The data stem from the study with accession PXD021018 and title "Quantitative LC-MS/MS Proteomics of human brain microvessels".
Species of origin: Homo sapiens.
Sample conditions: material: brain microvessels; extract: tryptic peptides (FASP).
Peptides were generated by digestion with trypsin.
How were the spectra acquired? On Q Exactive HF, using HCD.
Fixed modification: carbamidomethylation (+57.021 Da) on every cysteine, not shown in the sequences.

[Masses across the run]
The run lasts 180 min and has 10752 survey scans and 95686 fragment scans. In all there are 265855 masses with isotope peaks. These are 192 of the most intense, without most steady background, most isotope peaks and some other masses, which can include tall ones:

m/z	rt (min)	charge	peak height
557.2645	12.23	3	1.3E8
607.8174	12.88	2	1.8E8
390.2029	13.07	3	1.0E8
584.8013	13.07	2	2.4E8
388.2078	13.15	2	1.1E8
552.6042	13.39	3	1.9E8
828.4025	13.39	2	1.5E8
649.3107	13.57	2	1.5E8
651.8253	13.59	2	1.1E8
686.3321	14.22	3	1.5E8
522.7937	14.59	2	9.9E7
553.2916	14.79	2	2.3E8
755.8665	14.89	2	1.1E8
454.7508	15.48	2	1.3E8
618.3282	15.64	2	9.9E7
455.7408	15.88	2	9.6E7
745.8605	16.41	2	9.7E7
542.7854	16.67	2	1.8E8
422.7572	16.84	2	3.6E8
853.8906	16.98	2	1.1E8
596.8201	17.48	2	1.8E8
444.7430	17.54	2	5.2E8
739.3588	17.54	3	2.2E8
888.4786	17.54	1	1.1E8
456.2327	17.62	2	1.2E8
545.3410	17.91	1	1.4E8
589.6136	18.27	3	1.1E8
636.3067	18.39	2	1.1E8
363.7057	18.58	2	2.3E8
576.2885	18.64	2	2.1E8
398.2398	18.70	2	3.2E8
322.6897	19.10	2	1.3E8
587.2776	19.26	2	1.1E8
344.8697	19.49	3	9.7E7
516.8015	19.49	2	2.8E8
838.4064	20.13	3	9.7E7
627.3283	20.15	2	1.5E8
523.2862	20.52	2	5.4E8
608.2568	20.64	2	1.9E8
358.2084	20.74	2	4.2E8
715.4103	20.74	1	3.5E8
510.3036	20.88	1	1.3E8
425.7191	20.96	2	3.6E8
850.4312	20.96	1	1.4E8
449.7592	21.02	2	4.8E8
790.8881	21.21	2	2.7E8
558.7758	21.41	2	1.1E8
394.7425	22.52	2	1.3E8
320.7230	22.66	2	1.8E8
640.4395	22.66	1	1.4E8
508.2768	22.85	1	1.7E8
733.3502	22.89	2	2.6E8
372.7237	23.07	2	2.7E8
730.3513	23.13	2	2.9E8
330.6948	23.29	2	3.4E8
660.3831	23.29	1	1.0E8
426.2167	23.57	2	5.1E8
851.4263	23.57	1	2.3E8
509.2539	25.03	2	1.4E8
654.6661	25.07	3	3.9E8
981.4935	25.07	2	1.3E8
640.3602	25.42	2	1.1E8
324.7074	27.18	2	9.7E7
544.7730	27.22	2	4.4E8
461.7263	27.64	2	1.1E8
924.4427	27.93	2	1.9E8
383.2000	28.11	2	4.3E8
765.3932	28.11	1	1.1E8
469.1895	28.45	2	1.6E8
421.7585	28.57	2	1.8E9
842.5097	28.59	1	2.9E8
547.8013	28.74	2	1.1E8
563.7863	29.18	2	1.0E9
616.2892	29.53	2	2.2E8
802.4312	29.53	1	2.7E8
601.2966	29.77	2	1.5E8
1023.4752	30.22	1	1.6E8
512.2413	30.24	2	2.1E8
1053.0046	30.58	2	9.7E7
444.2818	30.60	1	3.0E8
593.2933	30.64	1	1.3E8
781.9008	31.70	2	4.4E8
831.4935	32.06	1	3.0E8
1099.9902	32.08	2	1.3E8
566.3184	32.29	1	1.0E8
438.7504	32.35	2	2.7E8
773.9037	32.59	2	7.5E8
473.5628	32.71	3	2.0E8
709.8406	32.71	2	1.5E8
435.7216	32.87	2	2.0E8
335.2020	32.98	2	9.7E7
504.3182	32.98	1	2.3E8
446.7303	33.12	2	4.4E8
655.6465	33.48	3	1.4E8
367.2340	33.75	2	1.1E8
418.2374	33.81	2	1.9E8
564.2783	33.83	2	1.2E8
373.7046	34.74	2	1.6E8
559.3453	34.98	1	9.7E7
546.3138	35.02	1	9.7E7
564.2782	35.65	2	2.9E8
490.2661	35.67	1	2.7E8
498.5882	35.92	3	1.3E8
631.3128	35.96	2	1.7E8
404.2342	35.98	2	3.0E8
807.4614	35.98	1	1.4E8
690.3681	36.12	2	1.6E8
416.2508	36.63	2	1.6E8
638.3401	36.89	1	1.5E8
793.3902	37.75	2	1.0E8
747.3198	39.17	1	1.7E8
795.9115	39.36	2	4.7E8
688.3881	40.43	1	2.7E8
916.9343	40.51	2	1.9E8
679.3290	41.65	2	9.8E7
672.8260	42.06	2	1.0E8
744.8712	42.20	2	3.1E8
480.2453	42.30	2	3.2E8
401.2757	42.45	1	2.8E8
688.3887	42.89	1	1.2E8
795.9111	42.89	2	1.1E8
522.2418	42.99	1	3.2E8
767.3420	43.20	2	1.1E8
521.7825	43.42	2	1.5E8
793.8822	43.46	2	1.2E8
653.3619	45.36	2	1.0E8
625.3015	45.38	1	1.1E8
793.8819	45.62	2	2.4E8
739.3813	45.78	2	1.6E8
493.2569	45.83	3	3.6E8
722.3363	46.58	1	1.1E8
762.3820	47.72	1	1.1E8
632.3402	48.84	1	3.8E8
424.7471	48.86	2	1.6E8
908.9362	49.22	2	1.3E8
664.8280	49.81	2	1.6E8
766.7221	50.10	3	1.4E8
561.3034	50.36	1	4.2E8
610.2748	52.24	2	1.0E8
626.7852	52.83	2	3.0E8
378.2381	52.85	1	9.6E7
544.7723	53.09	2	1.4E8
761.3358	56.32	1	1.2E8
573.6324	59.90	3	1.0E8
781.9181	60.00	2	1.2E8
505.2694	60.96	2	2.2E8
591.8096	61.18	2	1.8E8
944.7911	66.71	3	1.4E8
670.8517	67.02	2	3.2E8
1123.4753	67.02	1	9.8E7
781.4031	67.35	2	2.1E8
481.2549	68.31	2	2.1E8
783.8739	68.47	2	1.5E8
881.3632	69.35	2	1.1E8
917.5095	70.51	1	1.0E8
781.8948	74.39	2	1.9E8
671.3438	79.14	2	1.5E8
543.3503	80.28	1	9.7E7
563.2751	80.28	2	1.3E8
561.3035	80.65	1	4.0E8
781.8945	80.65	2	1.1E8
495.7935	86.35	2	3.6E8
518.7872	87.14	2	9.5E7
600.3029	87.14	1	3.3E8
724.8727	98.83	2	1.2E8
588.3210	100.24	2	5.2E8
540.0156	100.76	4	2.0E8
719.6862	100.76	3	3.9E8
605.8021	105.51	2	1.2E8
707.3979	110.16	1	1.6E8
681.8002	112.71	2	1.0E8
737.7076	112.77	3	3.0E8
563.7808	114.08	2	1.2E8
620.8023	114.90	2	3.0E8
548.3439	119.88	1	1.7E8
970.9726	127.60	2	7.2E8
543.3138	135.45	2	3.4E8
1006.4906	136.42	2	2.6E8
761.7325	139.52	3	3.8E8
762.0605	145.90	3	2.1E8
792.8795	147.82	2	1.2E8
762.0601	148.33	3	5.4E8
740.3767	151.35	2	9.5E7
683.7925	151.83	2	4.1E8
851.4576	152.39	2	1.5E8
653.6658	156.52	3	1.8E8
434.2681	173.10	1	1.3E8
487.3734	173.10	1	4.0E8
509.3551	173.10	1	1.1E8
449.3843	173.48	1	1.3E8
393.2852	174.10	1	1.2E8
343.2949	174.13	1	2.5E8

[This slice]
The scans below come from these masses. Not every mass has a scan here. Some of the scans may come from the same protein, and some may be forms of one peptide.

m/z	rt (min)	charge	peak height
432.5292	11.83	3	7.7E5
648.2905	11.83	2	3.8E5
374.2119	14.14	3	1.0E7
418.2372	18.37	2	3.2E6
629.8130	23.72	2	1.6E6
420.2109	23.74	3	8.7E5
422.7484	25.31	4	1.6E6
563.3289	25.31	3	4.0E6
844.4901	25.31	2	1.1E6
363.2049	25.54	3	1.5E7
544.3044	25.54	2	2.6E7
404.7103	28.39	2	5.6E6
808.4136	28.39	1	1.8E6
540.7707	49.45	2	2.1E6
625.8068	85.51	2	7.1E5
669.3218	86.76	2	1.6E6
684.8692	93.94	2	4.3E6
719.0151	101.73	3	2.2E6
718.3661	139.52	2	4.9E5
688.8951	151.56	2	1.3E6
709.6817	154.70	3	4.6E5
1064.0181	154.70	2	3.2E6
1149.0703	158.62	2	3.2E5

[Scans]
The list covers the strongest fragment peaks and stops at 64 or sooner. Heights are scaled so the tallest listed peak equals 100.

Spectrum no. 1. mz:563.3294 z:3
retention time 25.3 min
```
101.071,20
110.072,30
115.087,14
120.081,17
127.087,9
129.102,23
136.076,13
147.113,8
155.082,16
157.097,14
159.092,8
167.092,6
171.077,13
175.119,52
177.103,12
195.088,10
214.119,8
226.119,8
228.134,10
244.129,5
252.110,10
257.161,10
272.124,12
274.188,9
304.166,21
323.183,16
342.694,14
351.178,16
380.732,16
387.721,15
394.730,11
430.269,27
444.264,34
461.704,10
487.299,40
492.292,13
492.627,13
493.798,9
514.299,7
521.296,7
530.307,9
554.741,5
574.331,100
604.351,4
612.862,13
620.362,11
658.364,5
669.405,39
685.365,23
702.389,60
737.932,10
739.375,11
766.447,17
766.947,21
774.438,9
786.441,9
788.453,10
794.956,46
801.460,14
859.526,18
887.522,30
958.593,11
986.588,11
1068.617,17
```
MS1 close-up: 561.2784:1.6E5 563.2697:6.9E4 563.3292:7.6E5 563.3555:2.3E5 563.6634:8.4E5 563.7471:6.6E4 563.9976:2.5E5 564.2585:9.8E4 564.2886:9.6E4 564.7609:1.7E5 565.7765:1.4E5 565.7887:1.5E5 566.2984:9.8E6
Fragment assignments: 175.119: y1 +R, 274.188: y2 +V, 487.299: y5 +GGV, 574.331: y6 +S, 702.389: y7 +Q, 801.460: y8 +V, 1068.617: y11 +PGI, 612.862: y12(2+) +R, 669.405: y13(2+) +L, 737.932: y14(2+) +H, 492.292: y14(3+), 766.447: y15(2+) +G, 794.956: y16(2+) +G, 530.307: y16(3+), 157.097: b2 +VG, 214.119: b3 +G, 351.178: b4 +H, 620.362: b6 +LR, 774.438: b8 +PG, 387.721: b8(2+), 887.522: b9 +I, 444.264: b9(2+), 986.588: b10 +V, 493.798: b10(2+), 658.364: b14(2+), 257.161: y2-17, 685.365: y7-17, 342.694: y7-18(2+), 604.351: y12-17(2+), 786.441: y16-17(2+), 129.102: a2, 323.183: a4, 859.526: a9, 958.593: a10, 127.087: int(PG-28), 155.082: int(PG), 167.092: int(GH-28), 195.088: int(GH), 228.134: int(VQ), 252.110: int(GGH), 101.071: immonium Q, 110.072: immonium H, 492.627: y14(3+) M+1, 766.947: y15(2+) M+1
Assignment: VGGHLRPGIVQSGGVVR (prob. 99%)

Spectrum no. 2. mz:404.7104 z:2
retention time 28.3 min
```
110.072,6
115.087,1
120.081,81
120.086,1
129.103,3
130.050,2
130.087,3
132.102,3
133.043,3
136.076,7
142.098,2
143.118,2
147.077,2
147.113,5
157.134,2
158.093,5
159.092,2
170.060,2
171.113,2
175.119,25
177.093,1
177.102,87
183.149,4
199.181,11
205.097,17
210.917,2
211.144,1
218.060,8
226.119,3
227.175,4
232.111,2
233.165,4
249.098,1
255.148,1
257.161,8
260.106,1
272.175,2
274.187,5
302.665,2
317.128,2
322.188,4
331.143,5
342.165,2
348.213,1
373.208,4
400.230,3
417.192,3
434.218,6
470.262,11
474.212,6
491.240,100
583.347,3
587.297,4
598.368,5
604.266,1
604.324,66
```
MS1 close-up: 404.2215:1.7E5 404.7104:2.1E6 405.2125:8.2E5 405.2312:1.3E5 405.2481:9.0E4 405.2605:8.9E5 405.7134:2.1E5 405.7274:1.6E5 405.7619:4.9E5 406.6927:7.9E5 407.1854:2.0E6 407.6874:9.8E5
Fragment assignments: 175.119: y1 +R, 274.187: y2 +V, 434.218: y3 +C, 491.240: y4 +G, 604.324: y5 +I, 302.665: y5(2+), 205.097: b2 +GF, 158.093: y1-17, 257.161: y2-17, 417.192: y3-17, 474.212: y4-17, 587.297: y5-17, 177.102: a2, 143.118: int(IG-28), 171.113: int(IG), 218.060: int(GC), 232.111: int(CV-28), 260.106: int(CV), 317.128: int(GCV), 331.143: int(IGC), 120.081: immonium F, 133.043: immonium C(cam)
Assignment: GFIGCVR (prob. 98%)

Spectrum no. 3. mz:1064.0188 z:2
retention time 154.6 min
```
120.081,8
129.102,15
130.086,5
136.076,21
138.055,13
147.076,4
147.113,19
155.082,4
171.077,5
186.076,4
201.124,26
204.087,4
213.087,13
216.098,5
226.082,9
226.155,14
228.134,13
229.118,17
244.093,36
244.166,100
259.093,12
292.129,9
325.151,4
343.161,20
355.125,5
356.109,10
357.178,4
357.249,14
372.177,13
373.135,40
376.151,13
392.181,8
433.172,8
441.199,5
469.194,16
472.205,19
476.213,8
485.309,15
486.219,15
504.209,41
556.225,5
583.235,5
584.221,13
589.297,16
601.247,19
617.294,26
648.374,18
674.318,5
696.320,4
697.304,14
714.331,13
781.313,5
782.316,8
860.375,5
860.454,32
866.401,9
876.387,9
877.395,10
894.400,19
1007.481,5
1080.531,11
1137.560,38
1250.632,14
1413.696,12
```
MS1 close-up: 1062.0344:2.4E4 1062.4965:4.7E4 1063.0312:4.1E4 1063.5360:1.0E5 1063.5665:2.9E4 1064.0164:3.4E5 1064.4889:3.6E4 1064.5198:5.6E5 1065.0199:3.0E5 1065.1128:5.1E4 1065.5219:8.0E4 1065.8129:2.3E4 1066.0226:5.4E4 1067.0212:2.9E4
Fragment assignments: 147.113: y1 +K, 244.166: y2 +P, 357.249: y3 +I, 485.309: y5 +GA, 648.374: y6 +Y, 860.454: y8 +PD, 1080.531: y10 +GY, 1137.560: y11 +G, 1250.632: y12 +L, 1413.696: y13 +Y, 229.118: b2 +DL, 343.161: b3 +N, 472.205: b4 +E, 601.247: b5 +E, 714.331: b6 +L, 877.395: b7 +Y, 129.102: y1-18, 130.086: y1-17, 226.155: y2-18, 325.151: b3-18, 583.235: b5-18, 584.221: b5-17, 696.320: b6-18, 697.304: b6-17, 860.375: b7-17, 201.124: a2, 213.087: int(PD), 216.098: int(NE-28), 226.082: int(NE-18), 228.134: int(LN), 244.093: int(NE), 259.093: int(EE), 292.129: int(YGA), 355.125: int(NEE-18), 357.178: int(LNE), 372.177: int(EEL), 373.135: int(NEE), 376.151: int(YPD), 433.172: int(GYPD), 486.219: int(LNEE), 504.209: int(PDYGA), 617.294: int(PDYGAI), 136.076: immonium Y
Assignment: DLNEELYLGGYPDYGAIPK (prob. 99%)

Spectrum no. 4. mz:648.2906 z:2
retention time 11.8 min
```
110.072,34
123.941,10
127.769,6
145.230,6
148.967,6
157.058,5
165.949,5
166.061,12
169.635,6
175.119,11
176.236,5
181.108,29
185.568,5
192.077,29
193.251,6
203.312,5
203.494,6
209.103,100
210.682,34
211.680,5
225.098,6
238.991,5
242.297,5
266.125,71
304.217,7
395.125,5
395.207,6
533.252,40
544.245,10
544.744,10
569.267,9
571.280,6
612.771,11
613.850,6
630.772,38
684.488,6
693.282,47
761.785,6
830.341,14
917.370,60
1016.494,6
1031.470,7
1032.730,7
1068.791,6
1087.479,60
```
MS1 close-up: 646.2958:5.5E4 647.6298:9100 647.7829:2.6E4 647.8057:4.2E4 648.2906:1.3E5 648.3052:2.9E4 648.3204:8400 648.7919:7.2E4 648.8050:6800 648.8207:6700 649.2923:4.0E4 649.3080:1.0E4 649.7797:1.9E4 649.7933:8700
Fragment assignments: 175.119: y1 +R, 533.252: y4 +PTC, 693.282: y5 +C, 830.341: y6 +H, 917.370: y7 +S, 1087.479: y9 +GI, 544.245: y9(2+), 612.771: y10(2+) +H, 209.103: b2 +AH, 266.125: b3 +G, 181.108: a2, 225.098: int(SH), 395.207: int(HGIS), 110.072: immonium H, 544.744: y9(2+) M+1
Assignment: AHGISHCPTCR (prob. 99%)

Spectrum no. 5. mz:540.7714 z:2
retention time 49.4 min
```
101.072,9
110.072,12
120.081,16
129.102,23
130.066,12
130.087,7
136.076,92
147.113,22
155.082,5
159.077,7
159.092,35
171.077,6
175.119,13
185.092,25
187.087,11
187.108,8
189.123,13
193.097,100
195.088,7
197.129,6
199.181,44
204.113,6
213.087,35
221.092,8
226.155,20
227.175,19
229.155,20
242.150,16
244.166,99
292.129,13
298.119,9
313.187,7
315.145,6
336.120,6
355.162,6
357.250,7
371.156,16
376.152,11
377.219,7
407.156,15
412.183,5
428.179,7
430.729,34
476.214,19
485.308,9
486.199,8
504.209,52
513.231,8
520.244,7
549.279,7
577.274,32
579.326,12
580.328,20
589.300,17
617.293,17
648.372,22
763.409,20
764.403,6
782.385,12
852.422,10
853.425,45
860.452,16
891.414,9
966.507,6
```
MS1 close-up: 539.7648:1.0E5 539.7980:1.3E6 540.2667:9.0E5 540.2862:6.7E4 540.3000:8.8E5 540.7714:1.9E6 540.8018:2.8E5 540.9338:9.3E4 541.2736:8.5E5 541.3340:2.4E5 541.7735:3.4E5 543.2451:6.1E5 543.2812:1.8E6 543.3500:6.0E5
Compared with scan 3, this peptide measures about 1046.49 Da lighter. The peaks in common include that scan's y1, y2, y3, y5, y6 and y8.
Fragment assignments: 147.113: y1 +K, 244.166: y2 +P, 357.250: y3 +I, 485.308: y5 +GA, 648.372: y6 +Y, 860.452: y8 +PD, 430.729: y8(2+), 221.092: b2 +GY, 129.102: y1-18, 130.087: y1-17, 226.155: y2-18, 193.097: a2, 242.150: int(GAI), 292.129: int(YGA), 336.120: int(DYG), 376.152: int(YPD), 407.156: int(DYGA), 504.209: int(PDYGA), 617.293: int(PDYGAI), 136.076: immonium Y
Assignment: GYPDYGAIPK (prob. 99%)

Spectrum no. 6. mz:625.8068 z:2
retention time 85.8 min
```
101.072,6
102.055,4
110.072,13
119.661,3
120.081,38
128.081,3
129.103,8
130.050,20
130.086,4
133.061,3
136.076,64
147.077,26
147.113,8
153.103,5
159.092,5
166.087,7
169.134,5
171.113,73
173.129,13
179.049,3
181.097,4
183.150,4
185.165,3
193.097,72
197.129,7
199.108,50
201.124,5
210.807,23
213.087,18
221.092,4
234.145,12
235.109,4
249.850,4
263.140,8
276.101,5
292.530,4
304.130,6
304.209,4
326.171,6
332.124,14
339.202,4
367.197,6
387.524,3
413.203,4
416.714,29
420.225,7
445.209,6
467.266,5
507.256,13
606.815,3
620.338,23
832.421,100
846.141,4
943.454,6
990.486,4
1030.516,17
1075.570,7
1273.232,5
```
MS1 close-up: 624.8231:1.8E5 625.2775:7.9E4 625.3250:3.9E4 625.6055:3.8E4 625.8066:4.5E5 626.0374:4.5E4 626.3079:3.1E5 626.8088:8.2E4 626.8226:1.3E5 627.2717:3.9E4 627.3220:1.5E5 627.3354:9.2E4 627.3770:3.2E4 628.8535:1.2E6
Fragment assignments: 147.113: y1 +K, 234.145: y2 +S, 420.225: y3 +W, 507.256: y4 +S, 620.338: y5 +I, 832.421: y7 +PD, 416.714: y7(2+), 1030.516: y9 +PT, 221.092: b2 +GY, 129.103: y1-18, 130.086: y1-17, 193.097: a2, 171.113: int(PT-28), 173.129: int(IS-28), 181.097: int(PT-18), 199.108: int(PT), 201.124: int(IS), 213.087: int(PD), 326.171: int(PDI), 413.203: int(PDIS), 136.076: immonium Y, 159.092: immonium W
Assignment: GYPTPDISWSK (prob. 99%)

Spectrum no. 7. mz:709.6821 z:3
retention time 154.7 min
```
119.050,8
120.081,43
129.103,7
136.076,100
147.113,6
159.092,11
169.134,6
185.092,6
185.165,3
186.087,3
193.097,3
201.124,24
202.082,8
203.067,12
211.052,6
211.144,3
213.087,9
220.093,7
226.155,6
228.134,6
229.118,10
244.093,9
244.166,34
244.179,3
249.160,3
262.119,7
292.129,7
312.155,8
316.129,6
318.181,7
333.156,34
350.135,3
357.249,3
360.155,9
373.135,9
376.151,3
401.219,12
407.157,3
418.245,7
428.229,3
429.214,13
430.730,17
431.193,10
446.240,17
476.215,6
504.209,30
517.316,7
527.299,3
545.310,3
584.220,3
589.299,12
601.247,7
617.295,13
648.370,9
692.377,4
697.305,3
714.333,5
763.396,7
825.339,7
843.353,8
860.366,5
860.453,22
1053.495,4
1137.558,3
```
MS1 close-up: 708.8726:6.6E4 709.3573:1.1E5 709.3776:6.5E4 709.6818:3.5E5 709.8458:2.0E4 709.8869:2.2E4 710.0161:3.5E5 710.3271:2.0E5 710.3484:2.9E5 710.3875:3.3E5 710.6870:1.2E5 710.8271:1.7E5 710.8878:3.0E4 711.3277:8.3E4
The same neutral mass as scan 3, at another charge and at about the same time. Shared peaks include scan 3's b5, b6, y1, y2, y3, y6, y8 and y11.
Fragment assignments: 147.113: y1 +K, 244.166: y2 +P, 357.249: y3 +I, 648.370: y6 +YGA, 763.396: y7 +D, 860.453: y8 +P, 430.730: y8(2+), 1137.558: y11 +GGY, 229.118: b2 +DL, 601.247: b5 +NEE, 714.333: b6 +L, 129.103: y1-18, 226.155: y2-18, 584.220: b5-17, 697.305: b6-17, 860.366: b7-17, 201.124: a2, 228.134: int(LGG), 292.129: int(YGA), 373.135: int(NEE), 376.151: int(YPD), 407.157: int(DYGA), 504.209: int(PDYGA), 617.295: int(PDYGAI), 136.076: immonium Y
Assignment: DLNEELYLGGYPDYGAIPK (prob. 99%)

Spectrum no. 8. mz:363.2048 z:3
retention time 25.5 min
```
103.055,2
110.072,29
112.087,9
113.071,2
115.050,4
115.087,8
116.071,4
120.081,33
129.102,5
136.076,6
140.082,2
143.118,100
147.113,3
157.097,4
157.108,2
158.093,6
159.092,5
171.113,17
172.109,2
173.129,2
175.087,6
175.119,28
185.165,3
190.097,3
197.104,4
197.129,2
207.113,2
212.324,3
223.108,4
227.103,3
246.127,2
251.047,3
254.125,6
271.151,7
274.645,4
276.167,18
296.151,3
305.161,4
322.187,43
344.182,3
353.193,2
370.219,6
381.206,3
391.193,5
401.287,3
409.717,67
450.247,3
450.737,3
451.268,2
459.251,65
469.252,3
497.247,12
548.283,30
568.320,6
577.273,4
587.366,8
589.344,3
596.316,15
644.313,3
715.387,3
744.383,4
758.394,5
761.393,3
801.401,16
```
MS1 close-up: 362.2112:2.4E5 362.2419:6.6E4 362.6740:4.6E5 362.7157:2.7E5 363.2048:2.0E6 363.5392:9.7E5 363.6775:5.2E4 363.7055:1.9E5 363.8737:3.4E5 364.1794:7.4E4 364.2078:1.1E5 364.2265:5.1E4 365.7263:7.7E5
Fragment assignments: 175.119: y1 +R, 322.187: y2 +F, 548.283: y4 +PE, 274.645: y4(2+), 381.206: y6(2+) +GR, 409.717: y7(2+) +G, 459.251: y8(2+) +V, 171.113: b2 +GL, 157.108: y1-18, 158.093: y1-17, 305.161: y2-17, 344.182: y5-17(2+), 744.383: y6-17, 801.401: y7-17, 450.247: y8-18(2+), 450.737: y8-17(2+), 143.118: a2, 115.050: int(GG), 129.102: int(VG-28), 157.097: int(VG), 227.103: int(PE), 271.151: int(GGR), 370.219: int(VGGR), 112.087: immonium R-17, 120.081: immonium F
Assignment: GLVGGRPEFR (prob. 99%)

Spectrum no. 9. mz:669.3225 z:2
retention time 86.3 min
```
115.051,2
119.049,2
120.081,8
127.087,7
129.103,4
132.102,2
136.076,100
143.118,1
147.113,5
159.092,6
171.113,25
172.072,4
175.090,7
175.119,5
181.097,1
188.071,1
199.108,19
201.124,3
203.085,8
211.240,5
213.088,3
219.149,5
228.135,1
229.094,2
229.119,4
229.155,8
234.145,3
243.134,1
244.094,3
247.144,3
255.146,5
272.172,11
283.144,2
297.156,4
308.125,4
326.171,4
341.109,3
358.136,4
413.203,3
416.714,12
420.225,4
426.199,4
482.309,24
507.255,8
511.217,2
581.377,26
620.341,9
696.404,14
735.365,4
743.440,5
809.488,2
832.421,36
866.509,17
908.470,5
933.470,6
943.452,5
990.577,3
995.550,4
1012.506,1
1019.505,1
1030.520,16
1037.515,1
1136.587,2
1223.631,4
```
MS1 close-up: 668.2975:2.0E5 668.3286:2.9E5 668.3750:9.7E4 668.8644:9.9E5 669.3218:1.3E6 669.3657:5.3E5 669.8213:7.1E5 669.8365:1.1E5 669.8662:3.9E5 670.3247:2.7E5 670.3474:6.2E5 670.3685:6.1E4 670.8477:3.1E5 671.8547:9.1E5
Compared with scan 6, this peptide measures about 87.03 Da heavier. Shared peaks include scan 6's y1, y2, y3, y4, y5, y7, y7(2+) and y9. Moved by the same mass: scan 6's b2 to 308.125 (b3 here).
Fragment assignments: 147.113: y1 +K, 234.145: y2 +S, 420.225: y3 +W, 507.255: y4 +S, 620.341: y5 +I, 735.365: y6 +D, 832.421: y7 +P, 416.714: y7(2+), 933.470: y8 +T, 1030.520: y9 +P, 308.125: b3 +SGY, 129.103: y1-18, 1012.506: y9-18, 171.113: int(PT-28), 181.097: int(PT-18), 199.108: int(PT), 201.124: int(IS), 213.088: int(PD), 229.119: int(DI), 326.171: int(PDI), 413.203: int(PDIS), 136.076: immonium Y, 159.092: immonium W
Assignment: SGYPTPDISWSK (prob. 99%)

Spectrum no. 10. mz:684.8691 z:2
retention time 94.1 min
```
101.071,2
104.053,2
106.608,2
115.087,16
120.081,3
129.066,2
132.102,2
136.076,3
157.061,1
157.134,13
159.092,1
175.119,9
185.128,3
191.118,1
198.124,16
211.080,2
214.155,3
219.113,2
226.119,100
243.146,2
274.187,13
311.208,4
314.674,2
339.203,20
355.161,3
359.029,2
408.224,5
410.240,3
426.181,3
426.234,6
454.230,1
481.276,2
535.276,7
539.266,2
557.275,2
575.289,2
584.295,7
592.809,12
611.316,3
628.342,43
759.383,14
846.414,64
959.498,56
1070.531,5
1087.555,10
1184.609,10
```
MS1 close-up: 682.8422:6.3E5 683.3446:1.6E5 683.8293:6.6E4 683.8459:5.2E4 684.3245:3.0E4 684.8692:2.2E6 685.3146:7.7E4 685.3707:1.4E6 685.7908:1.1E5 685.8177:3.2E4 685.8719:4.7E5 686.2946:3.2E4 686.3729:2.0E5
Fragment assignments: 175.119: y1 +R, 274.187: y2 +V, 628.342: y5 +PQE, 759.383: y6 +M, 846.414: y7 +S, 959.498: y8 +I, 1087.555: y9 +Q, 1184.609: y10 +P, 592.809: y10(2+), 185.128: b2 +AL, 410.240: b4 +PQ, 611.316: y5-17, 1070.531: y9-17, 535.276: y9-18(2+), 584.295: y10-17(2+), 157.134: a2, 198.124: int(PQ-28), 226.119: int(PQ), 339.203: int(LPQ), 355.161: int(PQE), 426.234: int(PQIS), 454.230: int(PQEV), 557.275: int(PQISM), 101.071: immonium Q, 104.053: immonium M
Assignment: ALPQISMPQEVR (prob. 99%)

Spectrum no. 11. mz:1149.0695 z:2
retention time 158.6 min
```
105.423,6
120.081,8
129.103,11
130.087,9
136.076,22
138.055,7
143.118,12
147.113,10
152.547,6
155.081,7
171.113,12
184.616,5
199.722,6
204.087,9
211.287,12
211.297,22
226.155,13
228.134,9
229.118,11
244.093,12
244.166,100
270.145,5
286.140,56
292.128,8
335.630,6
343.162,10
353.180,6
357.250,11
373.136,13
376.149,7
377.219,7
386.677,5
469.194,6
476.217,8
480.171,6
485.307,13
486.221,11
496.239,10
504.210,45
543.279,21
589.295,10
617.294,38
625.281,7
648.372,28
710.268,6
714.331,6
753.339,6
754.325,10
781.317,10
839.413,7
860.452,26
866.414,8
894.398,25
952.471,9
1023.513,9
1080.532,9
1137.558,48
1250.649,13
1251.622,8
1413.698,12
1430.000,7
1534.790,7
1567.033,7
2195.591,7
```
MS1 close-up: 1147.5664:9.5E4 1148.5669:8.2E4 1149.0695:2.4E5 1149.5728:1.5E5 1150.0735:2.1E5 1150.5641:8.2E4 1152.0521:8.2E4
Relative to scan 7, this peptide measures about 170.10 Da heavier. Shared peaks include scan 7's y1, y2, y3, y6, y8 and y11.
Fragment assignments: 147.113: y1 +K, 244.166: y2 +P, 357.250: y3 +I, 485.307: y5 +GA, 648.372: y6 +Y, 860.452: y8 +PD, 1023.513: y9 +Y, 1080.532: y10 +G, 1137.558: y11 +G, 1250.649: y12 +L, 1413.698: y13 +Y, 171.113: b2 +GL, 286.140: b3 +D, 129.103: y1-18, 130.087: y1-17, 226.155: y2-18, 496.239: b5-17, 625.281: b6-17, 753.339: b7-18, 754.325: b7-17, 143.118: a2, 228.134: int(LN), 229.118: int(LD), 244.093: int(NE), 292.128: int(YGA), 343.162: int(DLN), 373.136: int(NEE), 376.149: int(YPD), 486.221: int(LNEE), 504.210: int(PDYGA), 617.294: int(PDYGAI), 136.076: immonium Y
Assignment: GLDLNEELYLGGYPDYGAIPK (prob. 99%)

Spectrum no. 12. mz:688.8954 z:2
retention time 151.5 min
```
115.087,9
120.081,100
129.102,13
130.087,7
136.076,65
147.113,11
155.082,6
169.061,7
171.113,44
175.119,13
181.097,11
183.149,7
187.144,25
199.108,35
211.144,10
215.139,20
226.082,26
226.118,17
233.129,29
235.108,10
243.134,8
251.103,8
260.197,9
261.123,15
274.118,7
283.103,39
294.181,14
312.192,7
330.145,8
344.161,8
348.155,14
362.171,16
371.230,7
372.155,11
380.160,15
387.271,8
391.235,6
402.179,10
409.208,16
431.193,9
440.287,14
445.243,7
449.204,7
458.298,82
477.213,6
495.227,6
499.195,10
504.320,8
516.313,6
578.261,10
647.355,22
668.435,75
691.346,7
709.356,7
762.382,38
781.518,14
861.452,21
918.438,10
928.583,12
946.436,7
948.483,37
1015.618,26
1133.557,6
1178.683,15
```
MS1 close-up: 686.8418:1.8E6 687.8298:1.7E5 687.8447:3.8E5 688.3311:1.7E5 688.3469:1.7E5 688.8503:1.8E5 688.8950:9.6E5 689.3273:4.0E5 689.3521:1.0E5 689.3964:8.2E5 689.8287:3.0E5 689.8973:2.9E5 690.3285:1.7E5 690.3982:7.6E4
Fragment assignments: 147.113: y1 +K, 260.197: y2 +I, 458.298: y4 +PT, 668.435: y6 +PL, 781.518: y7 +L, 928.583: y8 +F, 1015.618: y9 +S, 1178.683: y10 +Y, 199.108: b2 +TP, 362.171: b3 +Y, 449.204: b4 +S, 709.356: b6 +FL, 129.102: y1-18, 130.087: y1-17, 440.287: y4-18, 181.097: b2-18, 344.161: b3-18, 431.193: b4-18, 578.261: b5-18, 691.346: b6-18, 171.113: a2, 183.149: int(LP-28), 187.144: int(TI-28), 211.144: int(LP), 215.139: int(TI), 233.129: int(PY-28), 235.108: int(SF), 251.103: int(YS), 261.123: int(PY), 294.181: int(LPT-18), 312.192: int(LPT), 330.145: int(PYS-18), 348.155: int(PYS), 445.243: int(SFLP), 495.227: int(PYSF), 120.081: immonium F, 136.076: immonium Y
Assignment: TPYSFLPLPTIK (prob. 99%)

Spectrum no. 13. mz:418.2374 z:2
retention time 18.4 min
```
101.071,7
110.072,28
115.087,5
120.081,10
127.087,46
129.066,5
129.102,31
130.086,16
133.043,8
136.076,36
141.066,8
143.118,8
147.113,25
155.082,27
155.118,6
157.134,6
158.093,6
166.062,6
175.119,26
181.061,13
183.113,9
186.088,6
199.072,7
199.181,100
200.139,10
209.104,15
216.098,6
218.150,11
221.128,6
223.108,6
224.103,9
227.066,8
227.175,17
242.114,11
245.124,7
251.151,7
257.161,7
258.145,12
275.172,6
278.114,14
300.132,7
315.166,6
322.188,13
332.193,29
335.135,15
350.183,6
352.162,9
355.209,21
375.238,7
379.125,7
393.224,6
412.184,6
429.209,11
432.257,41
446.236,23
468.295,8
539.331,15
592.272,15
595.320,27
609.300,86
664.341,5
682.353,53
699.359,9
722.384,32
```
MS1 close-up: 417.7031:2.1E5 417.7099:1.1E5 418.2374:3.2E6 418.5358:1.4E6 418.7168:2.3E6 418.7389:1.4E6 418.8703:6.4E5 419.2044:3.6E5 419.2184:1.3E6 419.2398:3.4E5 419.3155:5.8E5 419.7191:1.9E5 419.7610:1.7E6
Fragment assignments: 147.113: y1 +K, 275.172: y2 +Q, 332.193: y3 +G, 446.236: y4 +N, 609.300: y5 +Y, 722.384: y6 +L, 227.175: b2 +LL, 129.102: y1-18, 130.086: y1-17, 257.161: y2-18, 258.145: y2-17, 315.166: y3-17, 429.209: y4-17, 592.272: y5-17, 199.181: a2, 300.132: int(NGQ), 335.135: int(YNG), 101.071: immonium Q, 136.076: immonium Y
Assignment: LLYNGQK (prob. 99%)

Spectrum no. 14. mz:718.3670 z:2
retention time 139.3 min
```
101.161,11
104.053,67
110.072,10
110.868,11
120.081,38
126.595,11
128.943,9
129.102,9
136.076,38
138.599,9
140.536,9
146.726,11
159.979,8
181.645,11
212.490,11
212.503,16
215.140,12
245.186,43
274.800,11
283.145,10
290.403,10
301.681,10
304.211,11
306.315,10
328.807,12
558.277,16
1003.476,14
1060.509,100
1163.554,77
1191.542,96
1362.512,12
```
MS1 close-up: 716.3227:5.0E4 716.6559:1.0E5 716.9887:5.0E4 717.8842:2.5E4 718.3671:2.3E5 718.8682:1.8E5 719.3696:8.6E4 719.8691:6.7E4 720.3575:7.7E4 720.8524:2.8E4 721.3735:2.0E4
Fragment assignments: 245.186: y2 +LL, 215.140: b2 +IT, 1003.476: b9, 1060.509: b10 +G, 1191.542: b11 +M, 1163.554: a11, 104.053: immonium M, 120.081: immonium F
Assignment: ITFRPDSADGMLL (prob. 75%)

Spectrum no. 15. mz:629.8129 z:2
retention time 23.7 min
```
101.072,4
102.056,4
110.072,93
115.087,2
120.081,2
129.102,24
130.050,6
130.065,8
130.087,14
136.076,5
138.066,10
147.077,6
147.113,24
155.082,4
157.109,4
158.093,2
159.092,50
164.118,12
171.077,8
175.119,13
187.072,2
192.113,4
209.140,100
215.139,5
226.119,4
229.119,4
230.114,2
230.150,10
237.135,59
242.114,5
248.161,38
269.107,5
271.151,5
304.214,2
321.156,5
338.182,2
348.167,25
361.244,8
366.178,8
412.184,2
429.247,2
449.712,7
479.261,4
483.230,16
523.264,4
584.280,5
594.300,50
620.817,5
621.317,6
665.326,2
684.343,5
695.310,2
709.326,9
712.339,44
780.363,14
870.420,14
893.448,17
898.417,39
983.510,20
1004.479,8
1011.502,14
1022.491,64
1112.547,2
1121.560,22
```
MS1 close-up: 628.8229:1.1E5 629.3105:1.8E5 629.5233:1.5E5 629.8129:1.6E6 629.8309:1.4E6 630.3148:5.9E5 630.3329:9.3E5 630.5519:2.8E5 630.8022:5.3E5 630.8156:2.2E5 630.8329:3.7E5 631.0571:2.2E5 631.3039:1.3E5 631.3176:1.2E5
Fragment assignments: 175.119: y1 +R, 338.182: y2 +Y, 523.264: y4 +GQ, 594.300: y5 +A, 709.326: y6 +D, 780.363: y7 +A, 893.448: y8 +L, 1022.491: y9 +E, 1121.560: y10 +V, 237.135: b2 +HV, 366.178: b3 +E, 479.261: b4 +L, 665.326: b6 +AD, 157.109: y1-18, 158.093: y1-17, 321.156: y2-17, 1004.479: y9-18, 348.167: b3-18, 209.140: a2, 187.072: int(AD), 229.119: int(VE), 101.072: immonium Q, 102.056: immonium E, 110.072: immonium H, 136.076: immonium Y
Assignment: HVELADAGQYR (prob. 99%)

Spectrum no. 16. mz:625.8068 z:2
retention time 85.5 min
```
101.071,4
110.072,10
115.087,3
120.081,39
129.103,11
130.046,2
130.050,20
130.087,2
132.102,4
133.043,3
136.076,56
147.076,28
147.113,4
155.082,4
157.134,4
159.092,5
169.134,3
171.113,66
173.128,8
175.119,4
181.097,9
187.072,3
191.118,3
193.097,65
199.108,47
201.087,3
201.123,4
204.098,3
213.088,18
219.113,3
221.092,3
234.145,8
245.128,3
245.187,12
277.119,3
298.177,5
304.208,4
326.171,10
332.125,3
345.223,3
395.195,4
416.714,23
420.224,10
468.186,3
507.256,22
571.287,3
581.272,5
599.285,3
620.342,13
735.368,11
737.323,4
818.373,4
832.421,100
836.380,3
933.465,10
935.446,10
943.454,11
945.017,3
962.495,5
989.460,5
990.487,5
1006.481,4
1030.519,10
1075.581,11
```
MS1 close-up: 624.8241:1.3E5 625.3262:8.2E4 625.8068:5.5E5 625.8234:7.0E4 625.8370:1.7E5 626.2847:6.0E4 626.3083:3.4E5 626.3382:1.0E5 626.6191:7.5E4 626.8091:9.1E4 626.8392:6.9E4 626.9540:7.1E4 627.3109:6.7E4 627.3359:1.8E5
Same precursor as scan 6 and at about the same time. The peaks in common include scan 6's y1, y2, y3, y4, y5, y7, y7(2+) and y9.
Fragment assignments: 147.113: y1 +K, 234.145: y2 +S, 420.224: y3 +W, 507.256: y4 +S, 620.342: y5 +I, 735.368: y6 +D, 832.421: y7 +P, 416.714: y7(2+), 933.465: y8 +T, 1030.519: y9 +P, 221.092: b2 +GY, 129.103: y1-18, 130.087: y1-17, 193.097: a2, 171.113: int(PT-28), 173.128: int(IS-28), 181.097: int(PT-18), 199.108: int(PT), 201.123: int(IS), 213.088: int(PD), 326.171: int(PDI), 599.285: int(PDISW), 136.076: immonium Y, 159.092: immonium W
Assignment: GYPTPDISWSK (prob. 99%)

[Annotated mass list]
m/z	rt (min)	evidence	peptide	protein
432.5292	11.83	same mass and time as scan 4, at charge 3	AHGISHCPTCR	HSPG2
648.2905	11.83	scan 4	AHGISHCPTCR	HSPG2
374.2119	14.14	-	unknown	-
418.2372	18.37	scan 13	LLYNGQK	HSPG2 (or a close relative)
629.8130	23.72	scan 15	HVELADAGQYR	HSPG2
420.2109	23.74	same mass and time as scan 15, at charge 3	HVELADAGQYR	HSPG2
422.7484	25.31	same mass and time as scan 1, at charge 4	VGGHLRPGIVQSGGVVR	HSPG2
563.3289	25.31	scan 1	VGGHLRPGIVQSGGVVR	HSPG2
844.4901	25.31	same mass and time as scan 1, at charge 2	VGGHLRPGIVQSGGVVR	HSPG2
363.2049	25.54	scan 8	GLVGGRPEFR	HSPG2
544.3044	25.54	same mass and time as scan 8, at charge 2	GLVGGRPEFR	HSPG2
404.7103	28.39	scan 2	GFIGCVR	HSPG2 (or a close relative)
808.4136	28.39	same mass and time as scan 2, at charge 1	GFIGCVR	HSPG2 (or a close relative)
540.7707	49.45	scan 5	GYPDYGAIPK	HSPG2
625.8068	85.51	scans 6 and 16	GYPTPDISWSK	HSPG2
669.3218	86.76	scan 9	SGYPTPDISWSK	HSPG2
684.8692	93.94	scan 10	ALPQISMPQEVR	HSPG2
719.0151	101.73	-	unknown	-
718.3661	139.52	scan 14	ITFRPDSADGMLL (uncertain)	HSPG2, if the peptide is right
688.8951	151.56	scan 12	TPYSFLPLPTIK	HSPG2
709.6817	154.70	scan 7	DLNEELYLGGYPDYGAIPK	HSPG2
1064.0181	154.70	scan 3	DLNEELYLGGYPDYGAIPK	HSPG2
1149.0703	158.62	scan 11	GLDLNEELYLGGYPDYGAIPK	HSPG2

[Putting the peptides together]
- Scans 1, 2, 3, 4, 5, 6, 7, 8, 9, 10, 11, 12, 13, 15 and 16: 13 peptides of Basement membrane-specific heparan sulfate proteoglycan core protein (HSPG2, P98160). These scans cover residues 3525-3541, 3544-3554, 3574-3585, 3599-3610, 3669-3680, 3701-3707, 3727-3736, 3789-3809, 3815-3821 and 3839-3849 of its 4391 residues. 2 of the peptides could also come from a close relative. Scan 14 may belong here too.